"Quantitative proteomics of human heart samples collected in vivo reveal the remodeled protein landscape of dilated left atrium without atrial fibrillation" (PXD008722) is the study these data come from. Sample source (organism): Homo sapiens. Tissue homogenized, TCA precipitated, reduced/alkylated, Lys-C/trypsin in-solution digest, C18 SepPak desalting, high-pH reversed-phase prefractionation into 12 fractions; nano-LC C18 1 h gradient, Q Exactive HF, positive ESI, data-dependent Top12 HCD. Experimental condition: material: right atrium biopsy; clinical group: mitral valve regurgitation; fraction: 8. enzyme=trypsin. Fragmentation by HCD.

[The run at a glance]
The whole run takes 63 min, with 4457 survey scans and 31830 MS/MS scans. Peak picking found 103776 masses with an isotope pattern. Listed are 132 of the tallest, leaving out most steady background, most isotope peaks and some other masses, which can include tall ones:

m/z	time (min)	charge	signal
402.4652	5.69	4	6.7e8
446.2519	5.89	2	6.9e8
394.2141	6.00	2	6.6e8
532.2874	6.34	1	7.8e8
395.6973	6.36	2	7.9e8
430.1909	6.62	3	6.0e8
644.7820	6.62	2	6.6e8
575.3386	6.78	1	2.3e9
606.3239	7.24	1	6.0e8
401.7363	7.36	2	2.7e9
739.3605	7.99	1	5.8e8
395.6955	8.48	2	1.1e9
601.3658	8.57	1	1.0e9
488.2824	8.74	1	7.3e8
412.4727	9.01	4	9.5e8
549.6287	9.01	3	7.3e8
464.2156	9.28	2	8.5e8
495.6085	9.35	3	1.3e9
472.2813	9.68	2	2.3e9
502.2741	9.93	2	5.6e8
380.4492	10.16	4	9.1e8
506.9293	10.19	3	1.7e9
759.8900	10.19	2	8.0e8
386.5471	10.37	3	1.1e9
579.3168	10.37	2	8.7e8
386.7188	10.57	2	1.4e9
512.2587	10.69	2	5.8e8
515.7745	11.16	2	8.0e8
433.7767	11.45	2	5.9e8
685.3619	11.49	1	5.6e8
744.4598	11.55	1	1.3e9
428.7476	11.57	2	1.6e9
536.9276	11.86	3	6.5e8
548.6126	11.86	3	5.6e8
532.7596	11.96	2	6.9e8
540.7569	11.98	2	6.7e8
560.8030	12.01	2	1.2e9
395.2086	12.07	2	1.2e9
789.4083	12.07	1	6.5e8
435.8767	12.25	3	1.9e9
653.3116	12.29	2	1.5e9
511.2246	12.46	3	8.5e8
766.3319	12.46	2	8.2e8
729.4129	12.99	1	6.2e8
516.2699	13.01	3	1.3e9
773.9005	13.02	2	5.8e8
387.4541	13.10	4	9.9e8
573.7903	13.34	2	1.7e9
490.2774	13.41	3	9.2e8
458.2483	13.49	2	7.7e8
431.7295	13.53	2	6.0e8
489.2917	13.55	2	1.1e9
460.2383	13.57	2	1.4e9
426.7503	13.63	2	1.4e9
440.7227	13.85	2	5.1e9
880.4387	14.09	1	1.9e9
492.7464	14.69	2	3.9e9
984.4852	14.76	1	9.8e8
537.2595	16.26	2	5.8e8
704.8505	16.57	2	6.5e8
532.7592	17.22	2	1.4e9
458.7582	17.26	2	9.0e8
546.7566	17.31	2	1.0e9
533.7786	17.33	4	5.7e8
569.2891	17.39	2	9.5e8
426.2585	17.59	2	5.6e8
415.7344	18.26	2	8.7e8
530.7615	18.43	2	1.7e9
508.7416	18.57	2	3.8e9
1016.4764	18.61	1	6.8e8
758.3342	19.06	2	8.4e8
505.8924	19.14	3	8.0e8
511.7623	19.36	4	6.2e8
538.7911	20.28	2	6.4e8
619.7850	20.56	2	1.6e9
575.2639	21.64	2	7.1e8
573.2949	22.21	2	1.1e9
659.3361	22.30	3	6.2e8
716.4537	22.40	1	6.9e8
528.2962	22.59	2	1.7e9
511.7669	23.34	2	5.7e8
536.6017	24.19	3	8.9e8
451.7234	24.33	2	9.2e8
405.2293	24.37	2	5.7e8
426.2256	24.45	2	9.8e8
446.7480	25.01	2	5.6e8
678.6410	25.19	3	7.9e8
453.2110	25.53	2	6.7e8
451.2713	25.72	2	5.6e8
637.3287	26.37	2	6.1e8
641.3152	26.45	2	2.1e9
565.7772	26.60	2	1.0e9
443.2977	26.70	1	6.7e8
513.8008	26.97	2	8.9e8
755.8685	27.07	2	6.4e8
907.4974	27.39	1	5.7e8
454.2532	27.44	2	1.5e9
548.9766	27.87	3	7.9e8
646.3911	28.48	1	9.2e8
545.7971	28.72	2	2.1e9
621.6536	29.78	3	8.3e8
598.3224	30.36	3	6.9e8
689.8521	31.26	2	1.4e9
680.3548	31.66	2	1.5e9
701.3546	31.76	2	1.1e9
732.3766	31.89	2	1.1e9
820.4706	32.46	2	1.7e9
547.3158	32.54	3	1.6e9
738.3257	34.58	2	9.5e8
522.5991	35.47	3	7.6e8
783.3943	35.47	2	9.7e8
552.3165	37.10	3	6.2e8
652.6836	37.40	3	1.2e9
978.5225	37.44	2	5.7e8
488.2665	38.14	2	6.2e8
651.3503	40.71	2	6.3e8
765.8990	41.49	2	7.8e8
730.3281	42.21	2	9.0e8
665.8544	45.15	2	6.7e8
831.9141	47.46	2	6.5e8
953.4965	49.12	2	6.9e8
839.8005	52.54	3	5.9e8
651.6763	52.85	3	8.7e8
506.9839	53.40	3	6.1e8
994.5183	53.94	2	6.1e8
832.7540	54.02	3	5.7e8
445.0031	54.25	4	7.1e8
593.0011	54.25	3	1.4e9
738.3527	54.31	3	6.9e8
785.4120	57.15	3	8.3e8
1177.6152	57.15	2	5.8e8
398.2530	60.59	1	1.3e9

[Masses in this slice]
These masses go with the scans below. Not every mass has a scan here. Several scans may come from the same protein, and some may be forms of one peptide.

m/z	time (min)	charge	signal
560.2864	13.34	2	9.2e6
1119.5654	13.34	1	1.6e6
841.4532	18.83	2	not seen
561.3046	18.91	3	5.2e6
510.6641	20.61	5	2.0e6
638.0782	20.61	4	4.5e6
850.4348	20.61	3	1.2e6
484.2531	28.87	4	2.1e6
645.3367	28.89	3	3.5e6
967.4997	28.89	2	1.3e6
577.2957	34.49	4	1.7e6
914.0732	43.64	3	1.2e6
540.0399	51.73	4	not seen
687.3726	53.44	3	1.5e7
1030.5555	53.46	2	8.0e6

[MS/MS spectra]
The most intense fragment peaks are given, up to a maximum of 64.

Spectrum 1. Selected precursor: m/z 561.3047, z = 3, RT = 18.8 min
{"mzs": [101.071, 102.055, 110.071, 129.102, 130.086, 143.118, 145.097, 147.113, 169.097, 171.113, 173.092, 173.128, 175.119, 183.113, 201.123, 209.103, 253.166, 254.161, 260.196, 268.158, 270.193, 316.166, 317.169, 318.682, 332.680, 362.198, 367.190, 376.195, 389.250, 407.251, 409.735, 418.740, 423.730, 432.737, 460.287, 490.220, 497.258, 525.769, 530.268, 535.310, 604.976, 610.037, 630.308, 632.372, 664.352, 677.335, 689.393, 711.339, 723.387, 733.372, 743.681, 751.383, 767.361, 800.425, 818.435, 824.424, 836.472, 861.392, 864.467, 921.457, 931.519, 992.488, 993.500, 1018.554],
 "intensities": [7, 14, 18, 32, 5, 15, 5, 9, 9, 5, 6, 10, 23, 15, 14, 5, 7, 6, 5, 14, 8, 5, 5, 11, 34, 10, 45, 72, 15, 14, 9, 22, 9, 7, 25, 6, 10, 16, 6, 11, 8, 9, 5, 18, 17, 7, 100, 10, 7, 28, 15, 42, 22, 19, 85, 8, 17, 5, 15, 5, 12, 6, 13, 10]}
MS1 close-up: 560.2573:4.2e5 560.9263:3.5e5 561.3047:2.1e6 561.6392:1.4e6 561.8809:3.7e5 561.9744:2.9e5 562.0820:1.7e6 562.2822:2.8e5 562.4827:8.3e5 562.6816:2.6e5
Hits:
1. LRHQESIEGATATLR: confident
Protein: Obscurin (OBSCN, Q5VST9)
Fragment matches:
| m/z | ion |
|---|---|
| 101.071 | immonium Q |
| 102.055 | immonium E |
| 110.071 | immonium H |
| 145.097 | int. AT-CO |
| 173.092 | int. AT |
| 173.128 | int. SI-CO |
| 175.119 | y1 |
| 183.113 | int. SI-H2O |
| 201.123 | int. SI |
| 253.166 | b2-NH3 |
| 268.158 | b4^2 |
| 270.193 | b2 |
| 332.680 | b5^2 |
| 367.190 | b6-H2O^2 |
| 376.195 | b6^2 |
| 389.250 | y3 |
| 407.251 | b3 |
| 423.730 | b7-H2O^2 |
| 432.737 | b7^2 |
| 460.287 | y4 |
| 497.258 | b8^2 |
| 525.769 | b9^2 |
| 535.310 | b4 |
| 632.372 | y6 |
| 664.352 | b5 |
| 689.393 | y7 |
| 723.387 | a6 |
| 733.372 | b6-H2O |
| 751.383 | b6 |
| 800.425 | y8-H2O |
| 818.435 | y8 |
| 836.472 | a7 |
| 864.467 | b7 |
| 931.519 | y9 |
| 1018.554 | y10 |

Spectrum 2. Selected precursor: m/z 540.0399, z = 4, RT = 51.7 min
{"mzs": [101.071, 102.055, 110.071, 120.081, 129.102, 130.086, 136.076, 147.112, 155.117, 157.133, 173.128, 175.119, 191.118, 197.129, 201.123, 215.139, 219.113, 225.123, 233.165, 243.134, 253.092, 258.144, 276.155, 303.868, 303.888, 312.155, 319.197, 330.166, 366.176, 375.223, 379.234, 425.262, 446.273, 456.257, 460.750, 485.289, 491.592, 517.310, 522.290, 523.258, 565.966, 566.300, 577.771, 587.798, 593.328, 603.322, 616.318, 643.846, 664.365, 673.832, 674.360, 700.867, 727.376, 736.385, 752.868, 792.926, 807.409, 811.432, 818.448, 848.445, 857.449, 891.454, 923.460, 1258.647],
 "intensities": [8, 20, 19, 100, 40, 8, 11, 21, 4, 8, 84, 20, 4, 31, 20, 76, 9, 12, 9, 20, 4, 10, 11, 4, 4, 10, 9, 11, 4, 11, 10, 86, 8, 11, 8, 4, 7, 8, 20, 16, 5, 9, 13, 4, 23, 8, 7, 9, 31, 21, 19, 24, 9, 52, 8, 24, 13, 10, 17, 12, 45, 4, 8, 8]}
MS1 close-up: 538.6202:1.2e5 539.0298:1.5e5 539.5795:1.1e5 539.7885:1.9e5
Hits:
1. ELSIELANIRDEVAFHTAK selected as M+1: confident
Protein: Microtubule-associated tumor suppressor candidate 2 (MTUS2, Q5JR59)
Fragment matches:
| m/z | ion |
|---|---|
| 102.055 | a1 |
| 110.071 | immonium H |
| 120.081 | immonium F |
| 129.102 | y1-H2O |
| 130.086 | y1-NH3 |
| 147.112 | y1 |
| 191.118 | int. AF-CO |
| 201.123 | y2-NH3 |
| 215.139 | a2 |
| 219.113 | int. AF |
| 225.123 | b2-H2O |
| 243.134 | b2 |
| 312.155 | b3-H2O |
| 319.197 | y3 |
| 330.166 | b3 |
| 456.257 | y4 |
| 603.322 | y5 |
| 643.846 | y11^2 |
| 674.360 | y6 |
| 700.867 | y12^2 |
| 727.376 | y13-H2O^2 |
| 736.385 | y13^2 |
| 792.926 | y14^2 |
| 848.445 | y15-H2O^2 |
| 857.449 | y15^2 |

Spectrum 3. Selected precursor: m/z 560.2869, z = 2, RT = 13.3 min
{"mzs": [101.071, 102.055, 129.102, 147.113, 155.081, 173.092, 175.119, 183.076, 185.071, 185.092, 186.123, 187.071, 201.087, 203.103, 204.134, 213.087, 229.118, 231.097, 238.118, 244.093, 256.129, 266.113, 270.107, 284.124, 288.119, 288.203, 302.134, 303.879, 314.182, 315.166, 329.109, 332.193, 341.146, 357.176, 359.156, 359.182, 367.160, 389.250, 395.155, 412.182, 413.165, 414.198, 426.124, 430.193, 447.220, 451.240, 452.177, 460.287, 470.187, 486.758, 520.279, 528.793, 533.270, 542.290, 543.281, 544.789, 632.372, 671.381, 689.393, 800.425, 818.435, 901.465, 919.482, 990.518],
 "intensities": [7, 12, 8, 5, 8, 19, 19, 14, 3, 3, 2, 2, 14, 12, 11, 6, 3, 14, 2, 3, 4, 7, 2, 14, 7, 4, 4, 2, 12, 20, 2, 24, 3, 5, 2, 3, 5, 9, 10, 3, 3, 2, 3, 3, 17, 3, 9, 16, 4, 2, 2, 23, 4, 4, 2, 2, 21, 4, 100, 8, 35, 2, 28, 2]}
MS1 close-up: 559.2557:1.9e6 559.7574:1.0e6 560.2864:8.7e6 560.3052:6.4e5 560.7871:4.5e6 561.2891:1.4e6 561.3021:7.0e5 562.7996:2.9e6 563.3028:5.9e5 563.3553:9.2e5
Hits:
1. EATEGATATLR: confident
Protein: Obscurin (OBSCN, Q5VST9)
Fragment matches:
| m/z | ion |
|---|---|
| 102.055 | a1 |
| 173.092 | a2 |
| 175.119 | y1 |
| 183.076 | b2-H2O |
| 187.071 | int. EG |
| 201.087 | b2 |
| 203.103 | int. TE-CO |
| 213.087 | int. TE-H2O |
| 231.097 | int. TE |
| 270.107 | int. TEG-H2O |
| 284.124 | b3-H2O |
| 288.119 | int. TEG |
| 288.203 | y2 |
| 302.134 | b3 |
| 359.156 | int. ATEG |
| 389.250 | y3 |
| 413.165 | b4-H2O |
| 451.240 | y9-H2O^2 |
| 460.287 | y4 |
| 470.187 | b5-H2O |
| 486.758 | y10-H2O^2 |
| 632.372 | y6 |
| 671.381 | y7-H2O |
| 689.393 | y7 |
| 800.425 | y8-H2O |
| 818.435 | y8 |
| 901.465 | y9-H2O |
| 919.482 | y9 |
| 990.518 | y10 |

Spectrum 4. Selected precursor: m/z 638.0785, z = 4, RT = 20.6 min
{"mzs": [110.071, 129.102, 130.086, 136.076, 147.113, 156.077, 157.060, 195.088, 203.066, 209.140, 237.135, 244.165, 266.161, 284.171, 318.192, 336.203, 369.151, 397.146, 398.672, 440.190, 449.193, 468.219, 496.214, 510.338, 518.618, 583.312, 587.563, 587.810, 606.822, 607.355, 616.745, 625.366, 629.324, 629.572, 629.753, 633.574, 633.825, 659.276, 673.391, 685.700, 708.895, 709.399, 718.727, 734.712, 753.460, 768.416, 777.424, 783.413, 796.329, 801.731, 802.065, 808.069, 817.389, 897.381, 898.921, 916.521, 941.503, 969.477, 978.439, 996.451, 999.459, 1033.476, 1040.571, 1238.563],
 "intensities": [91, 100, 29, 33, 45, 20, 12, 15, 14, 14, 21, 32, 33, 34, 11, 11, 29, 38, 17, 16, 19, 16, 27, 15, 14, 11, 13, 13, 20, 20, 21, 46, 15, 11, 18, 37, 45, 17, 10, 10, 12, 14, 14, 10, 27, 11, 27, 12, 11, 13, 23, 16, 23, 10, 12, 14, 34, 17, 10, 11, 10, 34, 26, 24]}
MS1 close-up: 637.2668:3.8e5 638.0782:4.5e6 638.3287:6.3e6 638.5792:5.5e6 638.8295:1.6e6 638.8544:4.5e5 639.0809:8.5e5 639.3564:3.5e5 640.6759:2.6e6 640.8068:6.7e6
Hits:
1. SDGHVYHTVHKDSGLYKDLLHK: confident
Protein: Sodium-dependent phosphate transporter 2 (SLC20A2, Q08357)
Fragment matches:
| m/z | ion |
|---|---|
| 110.071 | immonium H |
| 129.102 | y1-H2O |
| 130.086 | y1-NH3 |
| 136.076 | immonium Y |
| 147.113 | y1 |
| 195.088 | int. GH |
| 203.066 | b2 |
| 209.140 | int. HV-CO |
| 237.135 | int. HV |
| 266.161 | y2-H2O |
| 284.171 | y2 |
| 369.151 | a4 |
| 397.146 | b4 |
| 398.672 | b7^2 |
| 440.190 | b8-H2O^2 |
| 449.193 | b8^2 |
| 468.219 | a5 |
| 496.214 | b5 |
| 510.338 | y4 |
| 518.618 | y13^3 |
| 587.563 | y20^4 |
| 587.810 | y20^4 13C |
| 607.355 | y5-H2O |
| 625.366 | y5 |
| 633.574 | p-H2O^4 |
| 633.825 | p-NH3^4 |
| 659.276 | b6 |
| 708.895 | y12^2 |
| 709.399 | y12^2 13C |
| 753.460 | y6 |
| 768.416 | y13-H2O^2 |
| 777.424 | y13^2 |
| 796.329 | b7 |
| 801.731 | b21^3 |
| 802.065 | b21^3 13C |
| 817.389 | b15^2 |
| 897.381 | b8 |
| 898.921 | b16^2 |
| 916.521 | y7 |
| 978.439 | b9-H2O |
| 996.451 | b9 |

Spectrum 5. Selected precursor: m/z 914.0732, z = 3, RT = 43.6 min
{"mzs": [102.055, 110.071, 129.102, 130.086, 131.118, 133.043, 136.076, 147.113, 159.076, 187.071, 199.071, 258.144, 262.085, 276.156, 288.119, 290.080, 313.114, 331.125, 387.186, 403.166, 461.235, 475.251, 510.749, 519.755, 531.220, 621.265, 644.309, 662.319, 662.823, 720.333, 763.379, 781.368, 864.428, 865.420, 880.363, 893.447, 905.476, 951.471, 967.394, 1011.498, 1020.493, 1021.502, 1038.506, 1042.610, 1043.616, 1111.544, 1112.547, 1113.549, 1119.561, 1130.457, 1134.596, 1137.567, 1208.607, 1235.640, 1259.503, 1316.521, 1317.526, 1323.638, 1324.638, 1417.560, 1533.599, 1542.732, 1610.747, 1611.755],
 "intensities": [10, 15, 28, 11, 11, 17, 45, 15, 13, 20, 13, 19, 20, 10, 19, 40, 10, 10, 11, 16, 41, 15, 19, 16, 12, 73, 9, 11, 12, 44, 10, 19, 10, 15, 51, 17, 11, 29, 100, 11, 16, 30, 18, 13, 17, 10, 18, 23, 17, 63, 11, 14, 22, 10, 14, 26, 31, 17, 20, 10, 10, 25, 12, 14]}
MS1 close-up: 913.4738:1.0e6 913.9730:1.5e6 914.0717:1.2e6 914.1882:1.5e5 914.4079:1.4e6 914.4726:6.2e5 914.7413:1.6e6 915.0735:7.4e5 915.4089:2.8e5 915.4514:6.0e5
Hits:
1. C[Carbamidomethyl]ELQIHGLSVADTGEYSC[Carbamidomethyl]VC[Carbamidomethyl]GQEK: confident
Protein: a variant or close relative of Obscurin (OBSCN, Q5VST9)
Fragment matches:
| m/z | ion |
|---|---|
| 102.055 | immonium E |
| 110.071 | immonium H |
| 129.102 | y1-H2O |
| 130.086 | y1-NH3 |
| 133.043 | a1 |
| 136.076 | immonium Y |
| 147.113 | y1 |
| 159.076 | int. TG |
| 187.071 | int. AD |
| 258.144 | y2-H2O |
| 262.085 | a2 |
| 276.156 | y2 |
| 288.119 | int. ADT |
| 290.080 | b2 |
| 387.186 | y3-NH3 |
| 403.166 | b3 |
| 461.235 | y4 |
| 510.749 | b9-H2O^2 |
| 519.755 | b9^2 |
| 531.220 | b4 |
| 621.265 | y5 |
| 644.309 | b5 |
| 662.319 | b12^2 |
| 662.823 | b12^2 13C |
| 720.333 | y6 |
| 781.368 | b6 |
| 880.363 | y7 |
| 951.471 | b8 |
| 967.394 | y8 |
| 1020.493 | b9-H2O |
| 1038.506 | b9 |
| 1119.561 | b10-H2O |
| 1130.457 | y9 |
| 1137.567 | b10 |
| 1208.607 | b11 |
| 1259.503 | y10 |
| 1316.521 | y11 |
| 1317.526 | y11 13C |
| 1323.638 | b12 |
| 1324.638 | b12 13C |
| 1417.560 | y12 |
| 1610.747 | b15 |
| 1611.755 | b15 13C |

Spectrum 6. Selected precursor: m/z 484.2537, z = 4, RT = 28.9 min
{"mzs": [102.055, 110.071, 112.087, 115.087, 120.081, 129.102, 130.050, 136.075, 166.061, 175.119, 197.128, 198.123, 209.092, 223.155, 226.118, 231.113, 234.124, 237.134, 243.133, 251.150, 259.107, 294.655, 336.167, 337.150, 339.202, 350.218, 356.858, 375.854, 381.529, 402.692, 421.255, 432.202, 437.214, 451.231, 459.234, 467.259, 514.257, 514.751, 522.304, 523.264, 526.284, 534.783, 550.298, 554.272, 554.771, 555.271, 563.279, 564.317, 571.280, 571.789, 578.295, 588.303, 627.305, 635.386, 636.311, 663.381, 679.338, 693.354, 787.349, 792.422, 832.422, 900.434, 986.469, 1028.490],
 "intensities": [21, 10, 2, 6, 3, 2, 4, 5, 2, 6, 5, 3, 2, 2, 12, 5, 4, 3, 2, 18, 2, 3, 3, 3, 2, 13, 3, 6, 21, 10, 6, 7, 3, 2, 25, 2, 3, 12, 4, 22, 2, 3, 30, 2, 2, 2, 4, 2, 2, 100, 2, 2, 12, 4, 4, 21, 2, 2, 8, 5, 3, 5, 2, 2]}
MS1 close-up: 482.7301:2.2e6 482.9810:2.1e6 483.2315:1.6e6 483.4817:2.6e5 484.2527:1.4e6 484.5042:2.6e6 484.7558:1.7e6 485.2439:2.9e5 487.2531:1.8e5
Hits:
1. LHVAELEPQISERPC[Carbamidomethyl]R: confident
Protein: Obscurin (OBSCN, Q5VST9)
Fragment matches:
| m/z | ion |
|---|---|
| 102.055 | immonium E |
| 110.071 | immonium H |
| 112.087 | immonium R-NH3 |
| 175.119 | y1 |
| 198.123 | int. PQ-CO |
| 223.155 | a2 |
| 226.118 | int. PQ |
| 237.134 | int. HV |
| 243.133 | int. EL |
| 251.150 | b2 |
| 294.655 | y4^2 |
| 339.202 | int. PQI |
| 350.218 | b3 |
| 381.529 | y9^3 |
| 402.692 | y6^2 |
| 421.255 | b4 |
| 432.202 | y3 |
| 437.214 | int. HVAE |
| 459.234 | y7^2 |
| 514.257 | y8-H2O^2 |
| 514.751 | y8-NH3^2 |
| 522.304 | a5 |
| 523.264 | y8^2 |
| 550.298 | b5 |
| 563.279 | y9-NH3^2 |
| 571.280 | y4-NH3 |
| 571.789 | y9^2 |
| 588.303 | y4 |
| 627.305 | y10-H2O^2 |
| 635.386 | a6 |
| 636.311 | y10^2 |
| 663.381 | b6 |
| 787.349 | y6-NH3 |
| 792.422 | b7 |
| 900.434 | y7-NH3 |
| 1028.490 | y8-NH3 |

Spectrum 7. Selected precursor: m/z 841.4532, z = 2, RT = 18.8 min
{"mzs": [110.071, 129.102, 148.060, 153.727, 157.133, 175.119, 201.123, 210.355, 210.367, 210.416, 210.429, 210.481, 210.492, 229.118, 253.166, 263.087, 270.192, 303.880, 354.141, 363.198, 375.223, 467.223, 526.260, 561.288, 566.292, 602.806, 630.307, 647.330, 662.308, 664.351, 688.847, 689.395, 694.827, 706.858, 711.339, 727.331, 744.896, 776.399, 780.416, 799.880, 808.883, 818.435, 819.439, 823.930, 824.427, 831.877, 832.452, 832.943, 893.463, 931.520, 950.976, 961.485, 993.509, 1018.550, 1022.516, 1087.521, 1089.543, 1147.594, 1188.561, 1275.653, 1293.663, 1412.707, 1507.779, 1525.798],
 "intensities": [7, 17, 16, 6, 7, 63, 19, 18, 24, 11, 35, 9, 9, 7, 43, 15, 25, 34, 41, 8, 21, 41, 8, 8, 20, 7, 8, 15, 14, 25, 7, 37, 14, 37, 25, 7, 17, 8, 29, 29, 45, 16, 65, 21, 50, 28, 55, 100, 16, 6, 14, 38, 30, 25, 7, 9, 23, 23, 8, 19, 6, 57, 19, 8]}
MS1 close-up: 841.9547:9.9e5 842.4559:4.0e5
Same neutral mass as scan 1, at another charge and at about the same time. The peaks in common include that scan's b2, b5, y1, y7, y8, y9 and y10.
Hits:
1. LRHQESIEGATATLR: confident
Protein: Obscurin (OBSCN, Q5VST9)
Fragment matches:
| m/z | ion |
|---|---|
| 110.071 | immonium H |
| 175.119 | y1 |
| 201.123 | int. SI |
| 253.166 | b2-NH3 |
| 270.192 | b2 |
| 561.288 | b10^2 |
| 602.806 | b11-H2O^2 |
| 647.330 | b12^2 |
| 664.351 | b5 |
| 688.847 | b13-H2O^2 |
| 689.395 | y7 |
| 706.858 | y13^2 |
| 776.399 | y14-NH3^2 |
| 818.435 | y8 |
| 832.452 | p-H2O^2 |
| 832.943 | p-NH3^2 |
| 931.520 | y9 |
| 993.509 | b8 |
| 1018.550 | y10 |
| 1147.594 | y11 |
| 1275.653 | y12 |
| 1293.663 | b12 |
| 1412.707 | y13 |
| 1507.779 | b14 |

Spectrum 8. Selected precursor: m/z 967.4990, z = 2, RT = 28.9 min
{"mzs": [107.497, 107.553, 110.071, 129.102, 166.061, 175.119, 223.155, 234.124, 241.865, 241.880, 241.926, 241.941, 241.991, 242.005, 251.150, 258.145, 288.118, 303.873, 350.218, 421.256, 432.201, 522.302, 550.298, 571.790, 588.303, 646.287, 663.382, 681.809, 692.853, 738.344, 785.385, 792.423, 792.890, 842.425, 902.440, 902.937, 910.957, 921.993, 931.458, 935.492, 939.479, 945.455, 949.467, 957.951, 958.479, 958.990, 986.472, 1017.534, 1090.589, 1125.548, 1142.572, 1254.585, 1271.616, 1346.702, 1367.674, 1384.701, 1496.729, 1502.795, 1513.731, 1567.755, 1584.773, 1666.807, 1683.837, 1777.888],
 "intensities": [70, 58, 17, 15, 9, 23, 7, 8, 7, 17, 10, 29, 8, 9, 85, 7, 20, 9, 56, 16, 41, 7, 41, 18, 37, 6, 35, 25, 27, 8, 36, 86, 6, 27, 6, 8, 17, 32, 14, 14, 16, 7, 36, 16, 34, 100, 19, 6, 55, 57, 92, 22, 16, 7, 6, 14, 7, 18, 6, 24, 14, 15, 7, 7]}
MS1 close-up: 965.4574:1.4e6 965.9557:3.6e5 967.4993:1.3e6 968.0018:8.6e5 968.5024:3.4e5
The same neutral mass as scan 6, at another charge and at about the same time. Recurring here: that scan's b4, b5, b6, b7, y1, y3, y4 and y9^2.
Hits:
1. LHVAELEPQISERPC[Carbamidomethyl]R: confident
Protein: Obscurin (OBSCN, Q5VST9)
Fragment matches:
| m/z | ion |
|---|---|
| 110.071 | immonium H |
| 175.119 | y1 |
| 223.155 | a2 |
| 251.150 | b2 |
| 350.218 | b3 |
| 421.256 | b4 |
| 432.201 | y3 |
| 522.302 | a5 |
| 550.298 | b5 |
| 571.790 | y9^2 |
| 588.303 | y4 |
| 663.382 | b6 |
| 692.853 | y11^2 |
| 792.423 | b7 |
| 792.890 | y13^2 |
| 842.425 | y14^2 |
| 902.440 | y15-NH3^2 |
| 902.937 | y15-NH3^2 13C |
| 910.957 | y15^2 |
| 958.990 | p-NH3^2 |
| 1017.534 | b9 |
| 1125.548 | y9-NH3 |
| 1142.572 | y9 |
| 1254.585 | y10-NH3 |
| 1271.616 | y10 |
| 1346.702 | b12 |
| 1367.674 | y11-NH3 |
| 1384.701 | y11 |
| 1502.795 | b13 |
| 1513.731 | y12 |
| 1567.755 | y13-NH3 |
| 1584.773 | y13 |
| 1666.807 | y14-NH3 |
| 1683.837 | y14 |

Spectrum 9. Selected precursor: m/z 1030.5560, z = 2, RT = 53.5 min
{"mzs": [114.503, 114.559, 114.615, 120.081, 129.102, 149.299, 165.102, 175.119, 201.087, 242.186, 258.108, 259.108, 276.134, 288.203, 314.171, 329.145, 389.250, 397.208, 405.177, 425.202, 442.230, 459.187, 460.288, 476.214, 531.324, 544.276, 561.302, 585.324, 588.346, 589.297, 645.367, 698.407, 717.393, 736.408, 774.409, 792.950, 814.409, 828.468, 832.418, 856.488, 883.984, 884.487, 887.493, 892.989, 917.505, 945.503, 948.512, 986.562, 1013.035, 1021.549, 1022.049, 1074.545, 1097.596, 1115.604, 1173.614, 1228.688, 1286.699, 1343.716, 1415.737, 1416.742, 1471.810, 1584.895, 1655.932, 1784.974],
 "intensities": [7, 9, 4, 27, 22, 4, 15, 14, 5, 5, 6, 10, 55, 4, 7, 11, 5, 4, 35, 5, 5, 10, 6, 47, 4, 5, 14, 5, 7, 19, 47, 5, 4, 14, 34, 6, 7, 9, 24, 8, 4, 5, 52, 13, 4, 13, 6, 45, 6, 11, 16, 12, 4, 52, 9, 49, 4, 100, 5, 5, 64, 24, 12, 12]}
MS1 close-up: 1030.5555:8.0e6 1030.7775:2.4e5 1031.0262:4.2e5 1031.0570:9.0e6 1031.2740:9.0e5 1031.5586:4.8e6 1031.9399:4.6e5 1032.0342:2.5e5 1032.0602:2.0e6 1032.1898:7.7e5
Hits:
1. FQEALKDLEVLEGGAATLR: confident
Protein: Obscurin (OBSCN, Q5VST9)
Fragment matches:
| m/z | ion |
|---|---|
| 120.081 | immonium F |
| 175.119 | y1 |
| 201.087 | int. EA |
| 242.186 | int. LK |
| 258.108 | int. QE |
| 259.108 | b2-NH3 |
| 276.134 | b2 |
| 288.203 | y2 |
| 314.171 | int. EAL |
| 329.145 | int. QEA |
| 389.250 | y3 |
| 405.177 | b3 |
| 442.230 | int. QEAL |
| 459.187 | b4-NH3 |
| 460.288 | y4 |
| 476.214 | b4 |
| 531.324 | y5 |
| 561.302 | a5 |
| 588.346 | y6 |
| 589.297 | b5 |
| 645.367 | y7 |
| 717.393 | b6 |
| 736.408 | y14^2 |
| 774.409 | y8 |
| 792.950 | y15^2 |
| 814.409 | b7-H2O |
| 828.468 | y16^2 |
| 832.418 | b7 |
| 883.984 | y17-H2O^2 |
| 884.487 | y17-H2O^2 13C |
| 887.493 | y9 |
| 892.989 | y17^2 |
| 917.505 | a8 |
| 945.503 | b8 |
| 948.512 | y18-NH3^2 |
| 986.562 | y10 |
| 1021.549 | p-H2O^2 |
| 1022.049 | p-NH3^2 |
| 1074.545 | b9 |
| 1097.596 | y11-H2O |
| 1115.604 | y11 |
| 1173.614 | b10 |
| 1228.688 | y12 |
| 1286.699 | b11 |
| 1343.716 | y13 |
| 1415.737 | b12 |
| 1416.742 | b12 13C |
| 1471.810 | y14 |
| 1584.895 | y15 |
| 1655.932 | y16 |
| 1784.974 | y17 |

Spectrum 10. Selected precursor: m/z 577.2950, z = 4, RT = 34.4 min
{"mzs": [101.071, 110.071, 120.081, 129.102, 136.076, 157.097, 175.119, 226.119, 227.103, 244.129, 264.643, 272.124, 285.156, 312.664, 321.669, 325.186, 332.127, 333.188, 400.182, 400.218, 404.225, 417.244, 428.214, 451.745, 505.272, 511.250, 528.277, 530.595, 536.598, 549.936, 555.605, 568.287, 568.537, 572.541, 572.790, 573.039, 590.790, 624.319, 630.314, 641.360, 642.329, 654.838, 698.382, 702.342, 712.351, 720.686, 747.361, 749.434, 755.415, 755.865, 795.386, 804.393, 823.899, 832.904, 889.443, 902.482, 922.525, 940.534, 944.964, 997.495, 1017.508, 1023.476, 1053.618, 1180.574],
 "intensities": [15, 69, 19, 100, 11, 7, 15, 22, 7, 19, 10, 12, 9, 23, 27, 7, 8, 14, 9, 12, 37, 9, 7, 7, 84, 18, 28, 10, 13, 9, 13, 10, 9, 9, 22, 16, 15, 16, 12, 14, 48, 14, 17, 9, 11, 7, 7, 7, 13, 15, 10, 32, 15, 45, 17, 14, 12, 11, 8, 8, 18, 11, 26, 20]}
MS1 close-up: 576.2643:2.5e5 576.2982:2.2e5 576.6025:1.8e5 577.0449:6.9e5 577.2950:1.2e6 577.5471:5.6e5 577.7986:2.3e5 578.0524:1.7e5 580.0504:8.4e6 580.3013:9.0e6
Hits:
1. KDGVQLGPSDKYDFLHTAGTR selected as M+1: confident
Protein: Obscurin (OBSCN, Q5VST9)
Fragment matches:
| m/z | ion |
|---|---|
| 101.071 | immonium Q |
| 110.071 | immonium H |
| 120.081 | immonium F |
| 129.102 | int. GV-CO |
| 136.076 | immonium Y |
| 157.097 | int. GV |
| 175.119 | y1 |
| 226.119 | b2-H2O |
| 227.103 | b2-NH3 |
| 244.129 | b2 |
| 264.643 | b5^2 |
| 272.124 | int. DGV |
| 285.156 | int. GVQ |
| 312.664 | y6-H2O^2 |
| 321.669 | y6^2 |
| 333.188 | y3 |
| 400.182 | int. DGVQ |
| 400.218 | b4 |
| 404.225 | y4 |
| 428.214 | int. PSDK |
| 451.745 | y8^2 |
| 505.272 | y5 |
| 511.250 | b5-NH3 |
| 528.277 | b5 |
| 536.598 | y14^3 |
| 555.605 | y15^3 |
| 572.541 | p-H2O^4 |
| 572.790 | p-NH3^4 |
| 573.039 | p-NH3^4 13C |
| 590.790 | y10^2 |
| 624.319 | y6-H2O |
| 641.360 | b6 |
| 642.329 | y6 |
| 654.838 | y11^2 |
| 698.382 | b7 |
| 702.342 | b13^2 |
| 712.351 | y12^2 |
| 747.361 | y13-NH3^2 |
| 755.415 | y7 |
| 755.865 | y13^2 |
| 795.386 | y14-H2O^2 |
| 804.393 | y14^2 |
| 823.899 | b15-NH3^2 |
| 832.904 | y15^2 |
| 889.443 | y16^2 |
| 902.482 | y8 |
| 944.964 | y17-NH3^2 |
| 997.495 | b10 |
| 1017.508 | y9 |
| 1180.574 | y10 |

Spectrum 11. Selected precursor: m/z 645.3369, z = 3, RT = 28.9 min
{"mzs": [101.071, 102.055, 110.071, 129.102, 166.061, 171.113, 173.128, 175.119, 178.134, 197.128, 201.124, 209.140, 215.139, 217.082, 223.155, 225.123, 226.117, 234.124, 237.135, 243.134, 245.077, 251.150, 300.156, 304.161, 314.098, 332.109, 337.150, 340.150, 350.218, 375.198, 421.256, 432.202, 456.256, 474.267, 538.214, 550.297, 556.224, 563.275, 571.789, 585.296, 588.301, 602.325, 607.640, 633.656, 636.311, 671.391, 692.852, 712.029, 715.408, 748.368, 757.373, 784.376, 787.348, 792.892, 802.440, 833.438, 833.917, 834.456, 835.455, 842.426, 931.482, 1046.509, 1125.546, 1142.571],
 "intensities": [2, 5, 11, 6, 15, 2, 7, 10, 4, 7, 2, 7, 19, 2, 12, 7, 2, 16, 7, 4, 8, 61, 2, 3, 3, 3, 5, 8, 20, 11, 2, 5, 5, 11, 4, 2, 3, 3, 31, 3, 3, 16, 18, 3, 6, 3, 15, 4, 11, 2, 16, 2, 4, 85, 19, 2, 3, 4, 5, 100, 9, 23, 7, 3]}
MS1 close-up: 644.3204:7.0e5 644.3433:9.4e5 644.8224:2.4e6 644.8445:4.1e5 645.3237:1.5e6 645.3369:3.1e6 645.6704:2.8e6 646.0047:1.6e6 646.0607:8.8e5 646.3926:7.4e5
Same neutral mass as scan 6, in a different charge state and at about the same time. Recurring here: that scan's b3, b4, b5, y1, y3, y4, y9^2 and y10^2.
Hits:
1. LHVAELEPQISERPC[Carbamidomethyl]R: confident
Protein: Obscurin (OBSCN, Q5VST9)
Fragment matches:
| m/z | ion |
|---|---|
| 101.071 | immonium Q |
| 102.055 | immonium E |
| 110.071 | immonium H |
| 171.113 | int. VA |
| 173.128 | int. IS-CO |
| 175.119 | y1 |
| 201.124 | int. IS |
| 209.140 | int. HV-CO |
| 215.139 | int. EL-CO |
| 217.082 | int. SE |
| 223.155 | a2 |
| 225.123 | int. EL-H2O |
| 226.117 | int. PQ |
| 237.135 | int. HV |
| 243.134 | int. EL |
| 251.150 | b2 |
| 300.156 | int. VAE |
| 350.218 | b3 |
| 421.256 | b4 |
| 432.202 | y3 |
| 550.297 | b5 |
| 563.275 | y9-NH3^2 |
| 571.789 | y9^2 |
| 588.301 | y4 |
| 607.640 | y15^3 |
| 636.311 | y10^2 |
| 692.852 | y11^2 |
| 748.368 | y12-H2O^2 |
| 757.373 | y12^2 |
| 784.376 | y13-NH3^2 |
| 787.348 | y6-NH3 |
| 792.892 | y13^2 |
| 833.917 | y14-NH3^2 |
| 842.426 | y14^2 |
| 1125.546 | y9-NH3 |
| 1142.571 | y9 |

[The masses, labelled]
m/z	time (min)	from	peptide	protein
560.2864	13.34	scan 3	EATEGATATLR	OBSCN
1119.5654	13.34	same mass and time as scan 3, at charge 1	EATEGATATLR	OBSCN
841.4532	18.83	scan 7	LRHQESIEGATATLR	OBSCN
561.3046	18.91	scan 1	LRHQESIEGATATLR	OBSCN
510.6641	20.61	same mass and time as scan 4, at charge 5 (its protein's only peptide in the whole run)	SDGHVYHTVHKDSGLYKDLLHK	SLC20A2 (rests on one peptide)
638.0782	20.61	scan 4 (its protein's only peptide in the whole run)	SDGHVYHTVHKDSGLYKDLLHK	SLC20A2 (rests on one peptide)
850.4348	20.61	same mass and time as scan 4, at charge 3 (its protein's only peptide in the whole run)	SDGHVYHTVHKDSGLYKDLLHK	SLC20A2 (rests on one peptide)
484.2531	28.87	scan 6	LHVAELEPQISERPC[Carbamidomethyl]R	OBSCN
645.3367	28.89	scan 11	LHVAELEPQISERPC[Carbamidomethyl]R	OBSCN
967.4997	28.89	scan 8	LHVAELEPQISERPC[Carbamidomethyl]R	OBSCN
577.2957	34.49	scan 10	KDGVQLGPSDKYDFLHTAGTR selected as M+1	OBSCN
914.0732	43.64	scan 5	C[Carbamidomethyl]ELQIHGLSVADTGEYSC[Carbamidomethyl]VC[Carbamidomethyl]GQEK	a variant or close relative of OBSCN
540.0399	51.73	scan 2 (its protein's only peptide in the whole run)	ELSIELANIRDEVAFHTAK selected as M+1	MTUS2 (rests on one peptide)
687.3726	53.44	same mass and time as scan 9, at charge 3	FQEALKDLEVLEGGAATLR	OBSCN
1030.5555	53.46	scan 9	FQEALKDLEVLEGGAATLR	OBSCN

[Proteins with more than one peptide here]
- Scans 1, 3, 5, 6, 7, 8, 9, 10 and 11: 6 peptides of Obscurin (OBSCN, Q5VST9) or of its close relatives.